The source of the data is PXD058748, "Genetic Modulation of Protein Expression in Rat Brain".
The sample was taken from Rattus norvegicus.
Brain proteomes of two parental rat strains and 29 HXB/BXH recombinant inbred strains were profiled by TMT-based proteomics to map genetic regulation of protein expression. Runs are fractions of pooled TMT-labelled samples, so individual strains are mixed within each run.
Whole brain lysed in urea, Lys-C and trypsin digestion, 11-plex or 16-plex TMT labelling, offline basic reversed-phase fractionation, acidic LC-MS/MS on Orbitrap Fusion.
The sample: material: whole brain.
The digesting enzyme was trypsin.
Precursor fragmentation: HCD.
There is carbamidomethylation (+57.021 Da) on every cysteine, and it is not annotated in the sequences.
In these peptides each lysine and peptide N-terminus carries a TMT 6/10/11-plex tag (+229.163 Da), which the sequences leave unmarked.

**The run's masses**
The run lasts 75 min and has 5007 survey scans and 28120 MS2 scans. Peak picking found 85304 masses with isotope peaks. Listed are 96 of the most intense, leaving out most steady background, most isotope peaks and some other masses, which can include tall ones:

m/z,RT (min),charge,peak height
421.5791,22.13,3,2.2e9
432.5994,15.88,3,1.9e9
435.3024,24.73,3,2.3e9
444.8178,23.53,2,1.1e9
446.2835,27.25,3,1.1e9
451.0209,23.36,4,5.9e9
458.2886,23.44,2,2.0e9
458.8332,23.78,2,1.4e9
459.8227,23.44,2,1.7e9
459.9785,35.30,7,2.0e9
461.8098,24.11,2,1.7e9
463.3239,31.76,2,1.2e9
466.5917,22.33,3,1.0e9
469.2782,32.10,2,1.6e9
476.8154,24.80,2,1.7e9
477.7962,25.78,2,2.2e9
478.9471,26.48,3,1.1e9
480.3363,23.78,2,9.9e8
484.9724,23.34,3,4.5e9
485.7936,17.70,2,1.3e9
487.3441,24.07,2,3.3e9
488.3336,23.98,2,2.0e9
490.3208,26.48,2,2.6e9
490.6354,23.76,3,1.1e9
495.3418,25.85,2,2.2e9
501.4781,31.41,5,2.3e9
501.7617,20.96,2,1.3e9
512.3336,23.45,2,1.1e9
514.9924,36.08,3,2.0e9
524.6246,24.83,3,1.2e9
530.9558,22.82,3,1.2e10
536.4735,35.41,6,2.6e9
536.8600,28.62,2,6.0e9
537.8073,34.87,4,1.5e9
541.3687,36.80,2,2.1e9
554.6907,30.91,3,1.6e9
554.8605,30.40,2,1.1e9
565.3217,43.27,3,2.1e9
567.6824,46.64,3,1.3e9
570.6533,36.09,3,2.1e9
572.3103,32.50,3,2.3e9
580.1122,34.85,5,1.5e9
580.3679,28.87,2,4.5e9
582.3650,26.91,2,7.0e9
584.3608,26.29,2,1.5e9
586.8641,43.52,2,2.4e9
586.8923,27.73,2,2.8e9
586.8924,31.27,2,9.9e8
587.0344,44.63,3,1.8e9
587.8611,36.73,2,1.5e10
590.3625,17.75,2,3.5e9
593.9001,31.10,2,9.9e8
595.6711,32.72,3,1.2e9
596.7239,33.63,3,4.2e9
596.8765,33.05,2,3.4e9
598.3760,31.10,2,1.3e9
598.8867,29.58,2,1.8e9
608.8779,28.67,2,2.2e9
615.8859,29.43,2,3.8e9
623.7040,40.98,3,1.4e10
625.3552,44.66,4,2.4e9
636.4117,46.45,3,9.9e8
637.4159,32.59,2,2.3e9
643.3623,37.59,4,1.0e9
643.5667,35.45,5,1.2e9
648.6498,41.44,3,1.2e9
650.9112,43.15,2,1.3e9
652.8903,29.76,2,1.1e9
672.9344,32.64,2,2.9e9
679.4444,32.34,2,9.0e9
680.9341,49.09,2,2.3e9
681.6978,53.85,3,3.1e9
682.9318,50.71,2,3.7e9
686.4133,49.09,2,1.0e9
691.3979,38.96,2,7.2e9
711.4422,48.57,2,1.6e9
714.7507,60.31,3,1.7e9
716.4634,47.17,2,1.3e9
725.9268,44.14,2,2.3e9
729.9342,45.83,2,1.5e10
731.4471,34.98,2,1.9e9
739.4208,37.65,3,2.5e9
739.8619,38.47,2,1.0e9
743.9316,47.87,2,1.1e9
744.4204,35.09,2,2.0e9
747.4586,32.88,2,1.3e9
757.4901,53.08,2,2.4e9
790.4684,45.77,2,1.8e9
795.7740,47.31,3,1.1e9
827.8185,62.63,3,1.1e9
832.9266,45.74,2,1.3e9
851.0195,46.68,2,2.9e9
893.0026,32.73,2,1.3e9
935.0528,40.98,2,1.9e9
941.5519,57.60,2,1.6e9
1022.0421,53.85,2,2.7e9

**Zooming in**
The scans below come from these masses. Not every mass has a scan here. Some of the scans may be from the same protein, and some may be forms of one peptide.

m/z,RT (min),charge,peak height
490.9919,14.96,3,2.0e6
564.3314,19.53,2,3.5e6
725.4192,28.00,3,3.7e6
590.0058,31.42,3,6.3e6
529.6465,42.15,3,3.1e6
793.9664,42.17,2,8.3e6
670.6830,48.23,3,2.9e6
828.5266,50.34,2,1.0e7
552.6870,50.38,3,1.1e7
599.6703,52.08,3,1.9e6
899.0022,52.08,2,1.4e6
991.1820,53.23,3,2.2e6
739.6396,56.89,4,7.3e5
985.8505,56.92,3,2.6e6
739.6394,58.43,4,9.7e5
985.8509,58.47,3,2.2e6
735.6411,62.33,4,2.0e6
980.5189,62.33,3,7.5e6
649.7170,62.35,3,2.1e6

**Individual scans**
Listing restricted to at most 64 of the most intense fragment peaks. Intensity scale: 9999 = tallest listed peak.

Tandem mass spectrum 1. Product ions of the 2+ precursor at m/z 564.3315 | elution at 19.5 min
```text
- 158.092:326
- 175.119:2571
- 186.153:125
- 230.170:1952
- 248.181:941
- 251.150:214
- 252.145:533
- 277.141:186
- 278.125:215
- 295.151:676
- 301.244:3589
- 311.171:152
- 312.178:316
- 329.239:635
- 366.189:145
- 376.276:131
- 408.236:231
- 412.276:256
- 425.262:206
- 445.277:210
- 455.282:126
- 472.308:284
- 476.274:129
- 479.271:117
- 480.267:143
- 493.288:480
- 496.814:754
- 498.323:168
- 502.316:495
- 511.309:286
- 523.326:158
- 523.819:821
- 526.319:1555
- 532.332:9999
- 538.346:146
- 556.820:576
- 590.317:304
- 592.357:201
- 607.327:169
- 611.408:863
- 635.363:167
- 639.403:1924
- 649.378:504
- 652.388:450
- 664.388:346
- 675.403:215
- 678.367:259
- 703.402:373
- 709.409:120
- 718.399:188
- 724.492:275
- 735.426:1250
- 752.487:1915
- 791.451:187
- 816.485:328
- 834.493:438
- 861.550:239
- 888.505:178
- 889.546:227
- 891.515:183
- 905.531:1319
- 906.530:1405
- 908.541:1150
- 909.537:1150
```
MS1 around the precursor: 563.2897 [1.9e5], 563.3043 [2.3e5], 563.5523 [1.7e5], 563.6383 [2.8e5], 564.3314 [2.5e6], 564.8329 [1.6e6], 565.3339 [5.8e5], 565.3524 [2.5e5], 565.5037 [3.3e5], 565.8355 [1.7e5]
Candidates:
* VM(ox)NILHR (prob. 0.99)
Fragment matches:
532.332 → prec-CH4SO++
301.244 → a1
175.119 → y1
230.170 → intact tag
639.403 → b4-CH4SO
752.487 → b5-CH4SO
526.319 → b3-CH4SO
735.426 → y6-CH4SO
295.151 → y2-NH3
329.239 → b1
652.388 → y5
703.402 → b4
816.485 → b5
158.092 → y1-NH3
312.178 → y2
590.317 → b3
412.276 → b2-CH4SO
408.236 → y3-NH3
889.546 → b6-CH4SO
675.403 → a4
425.262 → y3
635.363 → y5-NH3
538.346 → y4
476.274 → b2

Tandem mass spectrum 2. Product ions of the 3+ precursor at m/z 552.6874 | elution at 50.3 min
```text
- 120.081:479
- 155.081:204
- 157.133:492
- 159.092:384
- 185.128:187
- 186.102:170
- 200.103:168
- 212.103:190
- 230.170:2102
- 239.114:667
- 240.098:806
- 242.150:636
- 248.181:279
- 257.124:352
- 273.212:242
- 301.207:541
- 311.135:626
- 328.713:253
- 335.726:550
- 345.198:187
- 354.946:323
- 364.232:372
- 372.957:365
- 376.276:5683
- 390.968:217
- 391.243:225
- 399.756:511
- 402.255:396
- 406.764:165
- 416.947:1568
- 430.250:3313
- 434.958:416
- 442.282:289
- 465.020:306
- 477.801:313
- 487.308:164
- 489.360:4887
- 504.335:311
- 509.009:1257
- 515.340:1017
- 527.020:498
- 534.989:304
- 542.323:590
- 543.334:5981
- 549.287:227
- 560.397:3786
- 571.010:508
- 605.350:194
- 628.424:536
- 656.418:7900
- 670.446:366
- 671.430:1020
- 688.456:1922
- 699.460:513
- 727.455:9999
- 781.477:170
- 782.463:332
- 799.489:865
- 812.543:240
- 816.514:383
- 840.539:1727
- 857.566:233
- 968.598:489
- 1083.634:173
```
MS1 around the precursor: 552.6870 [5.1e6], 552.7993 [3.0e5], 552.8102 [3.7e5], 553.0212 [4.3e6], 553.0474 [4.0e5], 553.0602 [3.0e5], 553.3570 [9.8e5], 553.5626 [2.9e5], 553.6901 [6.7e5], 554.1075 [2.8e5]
Candidates:
* AEILALQQALK (prob. 0.99)
Fragment matches:
727.455 → b5
656.418 → b4
543.334 → b3
376.276 → y1
489.360 → y2
560.397 → y3
430.250 → b2
230.170 → intact tag
688.456 → y4
840.539 → b6
671.430 → y4-NH3
515.340 → a3
799.489 → y5-NH3
242.150 → internal-LQ
301.207 → b1
628.424 → a4
699.460 → a5
157.133 → internal-LA-CO
968.598 → b7
402.255 → a2
816.514 → y5
670.446 → y4-H2O
257.124 → internal-QQ
273.212 → a1
812.543 → a6
185.128 → internal-LA
200.103 → internal-QA

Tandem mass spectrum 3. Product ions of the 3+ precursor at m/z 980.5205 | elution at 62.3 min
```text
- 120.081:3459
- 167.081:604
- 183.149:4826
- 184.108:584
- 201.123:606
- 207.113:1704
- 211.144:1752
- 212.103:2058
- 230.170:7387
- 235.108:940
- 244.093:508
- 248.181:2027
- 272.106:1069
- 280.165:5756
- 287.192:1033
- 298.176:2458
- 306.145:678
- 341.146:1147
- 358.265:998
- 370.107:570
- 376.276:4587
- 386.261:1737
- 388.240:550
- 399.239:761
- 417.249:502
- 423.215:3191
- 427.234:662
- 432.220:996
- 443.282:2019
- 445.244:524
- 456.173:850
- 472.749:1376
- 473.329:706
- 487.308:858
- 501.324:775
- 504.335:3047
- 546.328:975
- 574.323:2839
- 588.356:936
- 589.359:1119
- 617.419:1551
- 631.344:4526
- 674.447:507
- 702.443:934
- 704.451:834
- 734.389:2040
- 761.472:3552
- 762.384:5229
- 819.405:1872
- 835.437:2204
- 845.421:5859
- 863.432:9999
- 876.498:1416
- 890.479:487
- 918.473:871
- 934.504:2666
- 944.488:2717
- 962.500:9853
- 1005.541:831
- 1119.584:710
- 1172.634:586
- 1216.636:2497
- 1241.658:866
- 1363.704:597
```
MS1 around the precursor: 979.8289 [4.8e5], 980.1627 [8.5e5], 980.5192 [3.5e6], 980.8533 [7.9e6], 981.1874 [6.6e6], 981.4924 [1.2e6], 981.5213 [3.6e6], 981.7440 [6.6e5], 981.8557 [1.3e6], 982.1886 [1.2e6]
Candidates:
* GVGMGMTVPISFAVFPNEDGSLQK (prob. 0.99)
Fragment matches:
863.432 → b7
962.500 → b8
230.170 → intact tag
845.421 → b7-H2O
280.165 → internal-TVP-H2O
762.384 → b6
183.149 → internal-PI-CO
376.276 → y1
631.344 → b5
761.472 → y5
120.081 → F immonium
504.335 → y2
574.323 → b4
944.488 → b8-H2O
934.504 → a8
1216.636 → y9
298.176 → internal-TVP
835.437 → a7
212.103 → internal-PN
734.389 → a6
443.282 → b3
211.144 → internal-PI
386.261 → b2
207.113 → internal-SF-CO
617.419 → y3
876.498 → y6
341.146 → internal-PNE
287.192 → b1
358.265 → a2
546.328 → a4
235.108 → internal-SF
1241.658 → b11-H2O
487.308 → y2-NH3
456.173 → internal-PNED
704.451 → y4
1005.541 → y7
1119.584 → y8
306.145 → internal-SFA
201.123 → internal-TV
1363.704 → y10
1172.634 → b10
184.108 → internal-PN-CO
445.244 → internal-PISF
244.093 → internal-NE

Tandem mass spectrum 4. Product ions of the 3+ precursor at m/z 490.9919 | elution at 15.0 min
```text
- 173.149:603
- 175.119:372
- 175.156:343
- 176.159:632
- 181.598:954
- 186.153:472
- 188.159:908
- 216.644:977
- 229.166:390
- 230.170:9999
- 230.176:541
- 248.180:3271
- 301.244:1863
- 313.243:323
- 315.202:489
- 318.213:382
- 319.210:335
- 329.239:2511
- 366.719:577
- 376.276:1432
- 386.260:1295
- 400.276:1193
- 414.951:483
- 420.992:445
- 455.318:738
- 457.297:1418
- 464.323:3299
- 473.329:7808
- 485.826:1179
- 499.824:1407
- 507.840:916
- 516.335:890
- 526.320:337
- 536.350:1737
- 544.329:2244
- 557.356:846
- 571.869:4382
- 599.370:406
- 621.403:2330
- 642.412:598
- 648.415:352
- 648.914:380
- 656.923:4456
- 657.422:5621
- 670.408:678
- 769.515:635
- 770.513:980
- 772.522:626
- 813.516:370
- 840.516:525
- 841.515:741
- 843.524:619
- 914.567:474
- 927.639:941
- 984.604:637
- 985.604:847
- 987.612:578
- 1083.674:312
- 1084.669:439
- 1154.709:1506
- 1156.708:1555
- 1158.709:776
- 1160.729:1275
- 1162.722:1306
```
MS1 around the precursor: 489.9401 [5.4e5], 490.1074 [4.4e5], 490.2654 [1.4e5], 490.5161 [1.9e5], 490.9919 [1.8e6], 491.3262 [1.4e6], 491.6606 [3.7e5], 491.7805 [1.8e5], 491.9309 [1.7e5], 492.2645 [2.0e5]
Candidates:
* VAGSPKPK (prob. 0.99)
Fragment matches:
230.170 → intact tag
473.329 → y2
571.869 → y7++
464.323 → y4++
329.239 → b1
544.329 → b4
301.244 → a1
536.350 → y6++
376.276 → y1
457.297 → b3
499.824 → b6++
400.276 → b2
927.639 → y4
507.840 → y5++
516.335 → a4
455.318 → y2-H2O
599.370 → internal-GSPK
526.320 → b4-H2O

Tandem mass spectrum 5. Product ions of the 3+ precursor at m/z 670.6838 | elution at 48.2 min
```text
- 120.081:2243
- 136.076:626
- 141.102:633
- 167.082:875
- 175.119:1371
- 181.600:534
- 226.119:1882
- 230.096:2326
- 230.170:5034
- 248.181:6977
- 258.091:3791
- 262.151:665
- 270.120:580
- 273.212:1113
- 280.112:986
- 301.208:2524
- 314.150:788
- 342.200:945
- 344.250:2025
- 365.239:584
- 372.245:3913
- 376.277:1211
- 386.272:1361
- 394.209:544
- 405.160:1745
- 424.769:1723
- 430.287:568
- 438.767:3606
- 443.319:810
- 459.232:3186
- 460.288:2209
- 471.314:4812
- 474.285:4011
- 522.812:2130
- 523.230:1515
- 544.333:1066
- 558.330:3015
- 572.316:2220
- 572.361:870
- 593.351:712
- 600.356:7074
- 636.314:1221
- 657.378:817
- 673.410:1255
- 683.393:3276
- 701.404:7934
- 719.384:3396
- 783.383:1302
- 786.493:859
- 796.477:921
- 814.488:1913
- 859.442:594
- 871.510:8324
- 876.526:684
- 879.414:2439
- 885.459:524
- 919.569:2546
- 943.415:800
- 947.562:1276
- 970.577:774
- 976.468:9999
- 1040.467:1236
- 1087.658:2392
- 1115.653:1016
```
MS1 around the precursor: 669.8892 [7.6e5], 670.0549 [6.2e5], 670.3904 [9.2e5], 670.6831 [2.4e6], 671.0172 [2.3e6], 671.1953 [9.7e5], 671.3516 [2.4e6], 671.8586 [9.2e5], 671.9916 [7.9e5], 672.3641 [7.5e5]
Candidates:
* AAVETLGVPCFLGGM(ox)SR (prob. 0.99)
Fragment matches:
976.468 → y9-CH4SO
871.510 → b7
701.404 → b5
600.356 → b4
230.170 → intact tag
471.314 → b3
372.245 → b2
719.384 → y7-CH4SO
683.393 → b5-H2O
459.232 → y5-CH4SO
301.208 → b1
879.414 → y8-CH4SO
120.081 → F immonium
572.316 → y6-CH4SO
344.250 → a2
814.488 → b6
405.160 → internal-PCF
523.230 → y5
175.119 → y1
783.383 → y7
673.410 → a5
1040.467 → y9
636.314 → y6
273.212 → a1
796.477 → b6-H2O
572.361 → a4
786.493 → a6
443.319 → a3
943.415 → y8
970.577 → b8
262.151 → y2

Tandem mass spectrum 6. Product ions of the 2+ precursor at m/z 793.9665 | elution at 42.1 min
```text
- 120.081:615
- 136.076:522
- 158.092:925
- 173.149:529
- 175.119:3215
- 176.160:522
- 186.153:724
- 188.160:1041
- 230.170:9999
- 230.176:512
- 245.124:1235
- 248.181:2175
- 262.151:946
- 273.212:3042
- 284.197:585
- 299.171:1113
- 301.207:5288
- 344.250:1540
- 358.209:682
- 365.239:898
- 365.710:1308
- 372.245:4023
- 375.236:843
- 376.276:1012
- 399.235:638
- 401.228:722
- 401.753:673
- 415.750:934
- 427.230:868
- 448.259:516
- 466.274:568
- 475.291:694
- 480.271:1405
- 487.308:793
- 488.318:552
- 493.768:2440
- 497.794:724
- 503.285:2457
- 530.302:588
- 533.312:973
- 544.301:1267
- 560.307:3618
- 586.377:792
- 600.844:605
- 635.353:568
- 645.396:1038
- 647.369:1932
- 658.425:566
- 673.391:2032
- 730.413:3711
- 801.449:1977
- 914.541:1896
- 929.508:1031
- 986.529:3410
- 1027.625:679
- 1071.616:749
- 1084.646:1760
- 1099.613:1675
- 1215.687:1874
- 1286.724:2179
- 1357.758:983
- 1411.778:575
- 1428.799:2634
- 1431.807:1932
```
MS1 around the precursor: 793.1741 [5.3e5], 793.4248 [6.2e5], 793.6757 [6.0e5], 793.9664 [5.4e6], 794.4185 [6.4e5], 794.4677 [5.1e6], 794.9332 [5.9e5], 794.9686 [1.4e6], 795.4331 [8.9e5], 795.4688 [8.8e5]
Candidates:
* AAMGLGAQGLILSR (prob. 0.99)
Fragment matches:
230.170 → intact tag
301.207 → b1
372.245 → b2
730.413 → b6
560.307 → b4
986.529 → b9
175.119 → y1
273.212 → a1
503.285 → b3
1286.724 → y13
673.391 → b5
801.449 → b7
914.541 → y9
1215.687 → y12
1084.646 → y11
1099.613 → b10
344.250 → a2
245.124 → y2-NH3
299.171 → internal-QGL
645.396 → a5
929.508 → b8
262.151 → y2
158.092 → y1-NH3
375.236 → y3
1071.616 → a10
475.291 → a3
358.209 → y3-NH3
1027.625 → y10
284.197 → internal-GLI
635.353 → y13-NH3++
658.425 → y6
488.318 → y4

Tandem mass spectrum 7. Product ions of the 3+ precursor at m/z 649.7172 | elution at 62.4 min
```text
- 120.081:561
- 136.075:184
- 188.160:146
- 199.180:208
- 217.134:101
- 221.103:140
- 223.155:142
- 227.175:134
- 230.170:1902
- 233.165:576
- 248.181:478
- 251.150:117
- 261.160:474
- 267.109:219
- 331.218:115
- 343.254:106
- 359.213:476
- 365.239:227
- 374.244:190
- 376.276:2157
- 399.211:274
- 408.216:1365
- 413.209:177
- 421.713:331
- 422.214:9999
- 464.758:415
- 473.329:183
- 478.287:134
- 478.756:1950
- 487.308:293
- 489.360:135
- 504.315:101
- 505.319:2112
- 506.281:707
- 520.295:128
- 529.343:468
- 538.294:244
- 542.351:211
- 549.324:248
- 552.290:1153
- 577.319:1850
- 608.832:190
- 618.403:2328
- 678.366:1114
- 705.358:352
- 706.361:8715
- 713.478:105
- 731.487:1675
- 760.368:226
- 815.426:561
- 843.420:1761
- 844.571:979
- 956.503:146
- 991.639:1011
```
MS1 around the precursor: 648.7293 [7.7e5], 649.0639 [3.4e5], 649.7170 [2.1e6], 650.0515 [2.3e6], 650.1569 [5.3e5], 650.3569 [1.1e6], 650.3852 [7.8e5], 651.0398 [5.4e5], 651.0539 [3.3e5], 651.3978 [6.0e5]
Candidates:
* EFAEHIFLLLEK (prob. 0.99)
Fragment matches:
422.214 → b5++
706.361 → b4
618.403 → y3
376.276 → y1
505.319 → y2
478.756 → b6++
230.170 → intact tag
577.319 → b3
843.420 → b5
731.487 → y4
552.290 → b7++
678.366 → a4
991.639 → y6
844.571 → y5
506.281 → b2
233.165 → internal-IF-CO
815.426 → a5
120.081 → F immonium
359.213 → b1
261.160 → internal-IF
487.308 → y2-H2O
549.324 → a3
267.109 → internal-EH
199.180 → internal-LL-CO
608.832 → b8++
374.244 → internal-IFL
413.209 → b5-H2O++
956.503 → b6
223.155 → internal-HI-CO
227.175 → internal-LL
478.287 → a2
251.150 → internal-HI
331.218 → a1
713.478 → y4-H2O

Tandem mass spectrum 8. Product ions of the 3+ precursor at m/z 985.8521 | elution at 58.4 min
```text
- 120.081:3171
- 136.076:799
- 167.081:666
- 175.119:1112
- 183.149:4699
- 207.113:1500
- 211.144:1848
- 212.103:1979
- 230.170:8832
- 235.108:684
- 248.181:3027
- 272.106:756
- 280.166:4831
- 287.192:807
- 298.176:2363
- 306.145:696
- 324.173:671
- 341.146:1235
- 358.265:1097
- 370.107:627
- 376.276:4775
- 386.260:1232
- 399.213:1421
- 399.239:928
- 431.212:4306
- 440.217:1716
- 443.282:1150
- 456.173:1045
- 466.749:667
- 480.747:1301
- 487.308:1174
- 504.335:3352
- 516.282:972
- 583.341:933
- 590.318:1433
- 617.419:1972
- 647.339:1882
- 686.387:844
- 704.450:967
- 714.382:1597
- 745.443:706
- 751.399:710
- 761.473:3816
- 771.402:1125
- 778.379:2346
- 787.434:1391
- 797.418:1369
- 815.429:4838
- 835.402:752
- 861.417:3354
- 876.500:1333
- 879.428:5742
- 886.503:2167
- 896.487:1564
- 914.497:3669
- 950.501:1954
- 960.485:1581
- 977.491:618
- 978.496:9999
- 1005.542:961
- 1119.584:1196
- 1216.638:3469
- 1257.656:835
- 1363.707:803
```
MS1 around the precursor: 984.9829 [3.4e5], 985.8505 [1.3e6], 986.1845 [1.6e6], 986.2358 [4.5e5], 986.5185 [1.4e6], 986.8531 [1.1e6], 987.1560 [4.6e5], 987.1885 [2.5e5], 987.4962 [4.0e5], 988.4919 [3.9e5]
Relative to scan 3, this peptide measures about 15.99 Da heavier. Recurring here: that scan's y3, y4, y5, y6, y7, y8, y9 and y10. Moved by the same mass: that scan's b4 to 590.318, b5 to 647.339, b6 to 778.379, b7 to 879.428, b8 to 978.496.
Candidates:
* GVGM(ox)GMTVPISFAVFPNEDGSLQK (prob. 0.99)
Fragment matches:
978.496 → b8
230.170 → intact tag
879.428 → b7
815.429 → b7-CH4SO
280.166 → internal-TVP-H2O
376.276 → y1
183.149 → internal-PI-CO
761.473 → y5
914.497 → b8-CH4SO
1216.638 → y9
861.417 → b7-H2O
504.335 → y2
120.081 → F immonium
298.176 → internal-TVP
778.379 → b6
212.103 → internal-PN
617.419 → y3
950.501 → a8
647.339 → b5
211.144 → internal-PI
714.382 → b6-CH4SO
960.485 → b8-H2O
207.113 → internal-SF-CO
590.318 → b4
876.500 → y6
341.146 → internal-PNE
386.260 → b2
1119.584 → y8
487.308 → y2-NH3
443.282 → b3
358.265 → a2
456.173 → internal-PNED
516.282 → internal-PISFA
704.450 → y4
1005.542 → y7
583.341 → b5-CH4SO
1257.656 → b11-H2O
287.192 → b1
1363.707 → y10
306.145 → internal-SFA
235.108 → internal-SF

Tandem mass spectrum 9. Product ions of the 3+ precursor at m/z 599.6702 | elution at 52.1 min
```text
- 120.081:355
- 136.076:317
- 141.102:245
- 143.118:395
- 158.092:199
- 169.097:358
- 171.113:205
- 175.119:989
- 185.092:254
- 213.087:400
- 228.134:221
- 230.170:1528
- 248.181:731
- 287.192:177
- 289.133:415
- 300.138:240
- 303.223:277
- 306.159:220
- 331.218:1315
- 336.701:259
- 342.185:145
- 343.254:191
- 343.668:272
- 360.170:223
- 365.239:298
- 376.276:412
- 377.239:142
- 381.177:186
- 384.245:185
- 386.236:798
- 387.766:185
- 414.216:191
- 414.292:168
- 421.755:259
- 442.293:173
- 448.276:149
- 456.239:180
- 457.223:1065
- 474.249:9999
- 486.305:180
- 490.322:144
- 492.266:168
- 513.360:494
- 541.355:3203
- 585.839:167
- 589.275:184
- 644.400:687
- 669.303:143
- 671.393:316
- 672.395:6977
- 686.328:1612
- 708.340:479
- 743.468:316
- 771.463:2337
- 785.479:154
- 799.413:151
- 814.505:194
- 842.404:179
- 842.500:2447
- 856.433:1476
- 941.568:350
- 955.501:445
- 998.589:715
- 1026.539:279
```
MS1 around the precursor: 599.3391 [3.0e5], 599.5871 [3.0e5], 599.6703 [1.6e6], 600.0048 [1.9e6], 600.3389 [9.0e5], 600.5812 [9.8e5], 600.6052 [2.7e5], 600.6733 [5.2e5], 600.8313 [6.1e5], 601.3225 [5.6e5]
Candidates:
* TPLMVAVGLPDPAMR (prob. 0.99)
Fragment matches:
474.249 → y4
672.395 → b4
541.355 → b3
842.500 → b6
771.463 → b5
686.328 → y6
230.170 → intact tag
856.433 → y8
331.218 → b1
457.223 → y4-NH3
175.119 → y1
998.589 → b8
644.400 → a4
513.360 → a3
955.501 → y9
289.133 → y2-NH3
213.087 → internal-PD
143.118 → internal-VA-CO
169.097 → internal-PA
941.568 → b7
743.468 → a5
1026.539 → y10
303.223 → a1
343.668 → y6++
185.092 → internal-PD-CO
141.102 → internal-PA-CO
300.138 → internal-PAM
360.170 → y3-NH3
228.134 → internal-AVG
306.159 → y2
171.113 → internal-VA
158.092 → y1-NH3
814.505 → a6
381.177 → internal-PDPA
589.275 → y5
456.239 → y4-H2O
799.413 → y7
342.185 → internal-PLM
669.303 → y6-NH3

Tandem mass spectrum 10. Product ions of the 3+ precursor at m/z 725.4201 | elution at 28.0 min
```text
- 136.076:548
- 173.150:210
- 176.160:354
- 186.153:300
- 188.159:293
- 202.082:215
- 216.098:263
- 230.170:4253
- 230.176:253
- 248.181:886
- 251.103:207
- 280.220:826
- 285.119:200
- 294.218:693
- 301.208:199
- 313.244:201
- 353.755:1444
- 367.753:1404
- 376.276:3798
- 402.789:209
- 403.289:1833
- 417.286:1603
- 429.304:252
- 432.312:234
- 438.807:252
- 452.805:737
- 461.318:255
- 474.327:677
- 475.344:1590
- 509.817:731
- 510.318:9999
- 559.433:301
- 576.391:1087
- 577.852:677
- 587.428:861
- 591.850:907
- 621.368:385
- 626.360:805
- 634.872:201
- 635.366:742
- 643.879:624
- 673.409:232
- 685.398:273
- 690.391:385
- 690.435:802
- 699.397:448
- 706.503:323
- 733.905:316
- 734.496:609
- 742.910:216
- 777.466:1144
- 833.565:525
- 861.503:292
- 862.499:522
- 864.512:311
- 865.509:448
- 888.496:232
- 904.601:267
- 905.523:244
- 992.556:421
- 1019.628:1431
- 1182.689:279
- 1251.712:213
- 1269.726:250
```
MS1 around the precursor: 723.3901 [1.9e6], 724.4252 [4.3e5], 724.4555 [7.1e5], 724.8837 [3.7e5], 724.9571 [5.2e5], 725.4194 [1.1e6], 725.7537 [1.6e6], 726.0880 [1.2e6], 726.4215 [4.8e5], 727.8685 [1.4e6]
Candidates:
* KFVADYSQSNTVK (prob. 0.99)
Fragment matches:
510.318 → b5++
230.170 → intact tag
376.276 → y1
417.286 → b3++
475.344 → y2
1019.628 → b5
367.753 → b2++
777.466 → y5
576.391 → y3
591.850 → b6++
587.428 → b1
626.360 → b7-H2O++
690.435 → y4
635.366 → b7++
452.805 → b4++
294.218 → b1++
734.496 → b2
136.076 → Y immonium
833.565 → b3
699.397 → b8++
992.556 → y7
690.391 → b8-H2O++
706.503 → a2
733.905 → b9-H2O++
559.433 → a1
1182.689 → b6
904.601 → b4
216.098 → internal-SQ
1269.726 → b7
905.523 → y6
673.409 → y4-NH3
888.496 → y6-NH3
742.910 → b9++
202.082 → internal-SN
1251.712 → b7-H2O
251.103 → internal-YS

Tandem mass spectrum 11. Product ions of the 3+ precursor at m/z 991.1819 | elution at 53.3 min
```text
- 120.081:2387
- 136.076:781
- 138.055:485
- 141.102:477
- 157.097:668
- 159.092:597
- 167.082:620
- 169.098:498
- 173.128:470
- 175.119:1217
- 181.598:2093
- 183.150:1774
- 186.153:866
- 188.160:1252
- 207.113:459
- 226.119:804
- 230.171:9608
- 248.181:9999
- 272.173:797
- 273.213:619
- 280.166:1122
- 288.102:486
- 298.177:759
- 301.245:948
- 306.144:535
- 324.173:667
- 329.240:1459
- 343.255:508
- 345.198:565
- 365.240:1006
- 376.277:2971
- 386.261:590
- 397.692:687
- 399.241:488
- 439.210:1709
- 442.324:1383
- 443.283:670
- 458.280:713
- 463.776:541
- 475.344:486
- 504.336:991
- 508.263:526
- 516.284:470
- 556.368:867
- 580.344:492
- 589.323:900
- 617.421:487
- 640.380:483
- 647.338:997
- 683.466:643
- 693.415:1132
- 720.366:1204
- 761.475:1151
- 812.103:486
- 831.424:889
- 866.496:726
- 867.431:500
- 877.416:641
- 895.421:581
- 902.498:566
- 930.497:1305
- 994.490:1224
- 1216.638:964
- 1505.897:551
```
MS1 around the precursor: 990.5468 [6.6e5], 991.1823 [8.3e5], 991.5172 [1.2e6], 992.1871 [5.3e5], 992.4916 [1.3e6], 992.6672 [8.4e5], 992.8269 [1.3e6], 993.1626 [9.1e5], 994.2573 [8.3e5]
Against scan 8, the neutral mass is about 15.99 Da heavier. Recurring here: scan 8's b2, b3, b5, y1, y2, y3, y5 and y9. Shifted by that mass: that scan's b7 to 895.421, b8 to 994.490.
Candidates:
* GVGM(ox)GM(ox)TVPISFAVFPNEDGSLQK (prob. 0.90)
Fragment matches:
230.171 → intact tag
376.277 → y1
120.081 → F immonium
930.497 → b8-CH4SO
994.490 → b8
761.475 → y5
647.338 → b5
504.336 → y2
1216.638 → y9
831.424 → b7-CH4SO
443.283 → b3
877.416 → b7-H2O
386.261 → b2
895.421 → b7
867.431 → a7
617.421 → y3

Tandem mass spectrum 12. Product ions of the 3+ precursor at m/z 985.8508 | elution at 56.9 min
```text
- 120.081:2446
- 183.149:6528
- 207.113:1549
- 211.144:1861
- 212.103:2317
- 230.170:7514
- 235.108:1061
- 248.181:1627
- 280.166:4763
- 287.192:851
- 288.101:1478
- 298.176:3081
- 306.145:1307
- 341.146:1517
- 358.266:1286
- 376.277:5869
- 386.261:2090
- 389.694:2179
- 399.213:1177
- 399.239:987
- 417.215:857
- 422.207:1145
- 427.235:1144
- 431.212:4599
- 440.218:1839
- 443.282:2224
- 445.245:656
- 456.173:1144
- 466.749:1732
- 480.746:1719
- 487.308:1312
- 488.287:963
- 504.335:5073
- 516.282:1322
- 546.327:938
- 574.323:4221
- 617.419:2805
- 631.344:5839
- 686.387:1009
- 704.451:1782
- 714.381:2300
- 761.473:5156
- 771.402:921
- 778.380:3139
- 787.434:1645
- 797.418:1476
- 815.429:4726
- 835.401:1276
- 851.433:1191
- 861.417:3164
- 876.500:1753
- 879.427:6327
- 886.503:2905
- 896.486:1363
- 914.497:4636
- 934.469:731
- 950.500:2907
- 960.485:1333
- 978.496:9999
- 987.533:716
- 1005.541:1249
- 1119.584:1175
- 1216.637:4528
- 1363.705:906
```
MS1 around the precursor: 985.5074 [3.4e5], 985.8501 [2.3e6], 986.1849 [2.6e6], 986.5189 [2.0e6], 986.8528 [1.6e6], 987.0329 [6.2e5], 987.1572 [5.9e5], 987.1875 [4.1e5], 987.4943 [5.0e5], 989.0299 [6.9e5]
Same precursor as scan 8. A modification may sit on another residue here, which would move the fragments between the two sites. The peaks in common include scan 8's y3, y4, y5, y6, y7, y8, y9 and y10.
Candidates:
* GVGMGM(ox)TVPISFAVFPNEDGSLQK (prob. 0.99)
Fragment matches:
978.496 → b8
230.170 → intact tag
183.149 → internal-PI-CO
879.427 → b7
376.277 → y1
631.344 → b5
761.473 → y5
504.335 → y2
280.166 → internal-TVP-H2O
815.429 → b7-CH4SO
914.497 → b8-CH4SO
1216.637 → y9
574.323 → b4
861.417 → b7-H2O
778.380 → b6
298.176 → internal-TVP
950.500 → a8
617.419 → y3
120.081 → F immonium
212.103 → internal-PN
714.381 → b6-CH4SO
443.282 → b3
386.261 → b2
211.144 → internal-PI
704.451 → y4
876.500 → y6
207.113 → internal-SF-CO
341.146 → internal-PNE
960.485 → b8-H2O
516.282 → internal-PISFA
487.308 → y2-NH3
306.145 → internal-SFA
358.266 → a2
1005.541 → y7
851.433 → a7
1119.584 → y8
456.173 → internal-PNED
235.108 → internal-SF
546.327 → a4
1363.705 → y10
287.192 → b1
987.533 → y7-H2O
445.245 → internal-PISF

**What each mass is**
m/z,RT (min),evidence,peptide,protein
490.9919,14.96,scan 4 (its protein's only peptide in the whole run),VAGSPKPK,Palld (rests on one peptide)
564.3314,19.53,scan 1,VM(ox)NILHR,Ndufs1
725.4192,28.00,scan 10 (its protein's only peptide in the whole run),KFVADYSQSNTVK,Slc25a44 (rests on one peptide)
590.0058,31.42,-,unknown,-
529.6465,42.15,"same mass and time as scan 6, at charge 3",AAMGLGAQGLILSR,Ilvbl
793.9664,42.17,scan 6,AAMGLGAQGLILSR,Ilvbl
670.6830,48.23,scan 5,AAVETLGVPCFLGGM(ox)SR,Ilvbl
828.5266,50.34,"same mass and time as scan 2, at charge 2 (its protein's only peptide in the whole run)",AEILALQQALK,Cit (rests on one peptide)
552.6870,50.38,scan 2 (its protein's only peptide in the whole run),AEILALQQALK,Cit (rests on one peptide)
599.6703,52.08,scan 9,TPLMVAVGLPDPAMR,Ankrd63
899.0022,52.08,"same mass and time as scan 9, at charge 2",TPLMVAVGLPDPAMR,Ankrd63
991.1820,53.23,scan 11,GVGM(ox)GM(ox)TVPISFAVFPNEDGSLQK,Hebp1
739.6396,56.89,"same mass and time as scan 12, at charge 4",GVGMGM(ox)TVPISFAVFPNEDGSLQK,Hebp1
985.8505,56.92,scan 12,GVGMGM(ox)TVPISFAVFPNEDGSLQK,Hebp1
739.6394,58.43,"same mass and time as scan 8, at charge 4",GVGM(ox)GMTVPISFAVFPNEDGSLQK,Hebp1
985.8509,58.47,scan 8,GVGM(ox)GMTVPISFAVFPNEDGSLQK,Hebp1
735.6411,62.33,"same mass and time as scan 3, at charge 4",GVGMGMTVPISFAVFPNEDGSLQK,Hebp1
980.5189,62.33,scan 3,GVGMGMTVPISFAVFPNEDGSLQK,Hebp1
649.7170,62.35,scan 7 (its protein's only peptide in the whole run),EFAEHIFLLLEK,Cmas (rests on one peptide)

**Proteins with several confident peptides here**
- Scans 5 and 6: 2 peptides of 2-hydroxyacyl-CoA lyase 2 (Ilvbl, A6K931). These scans cover residues 346-362 and 618-631 of its 672 residues.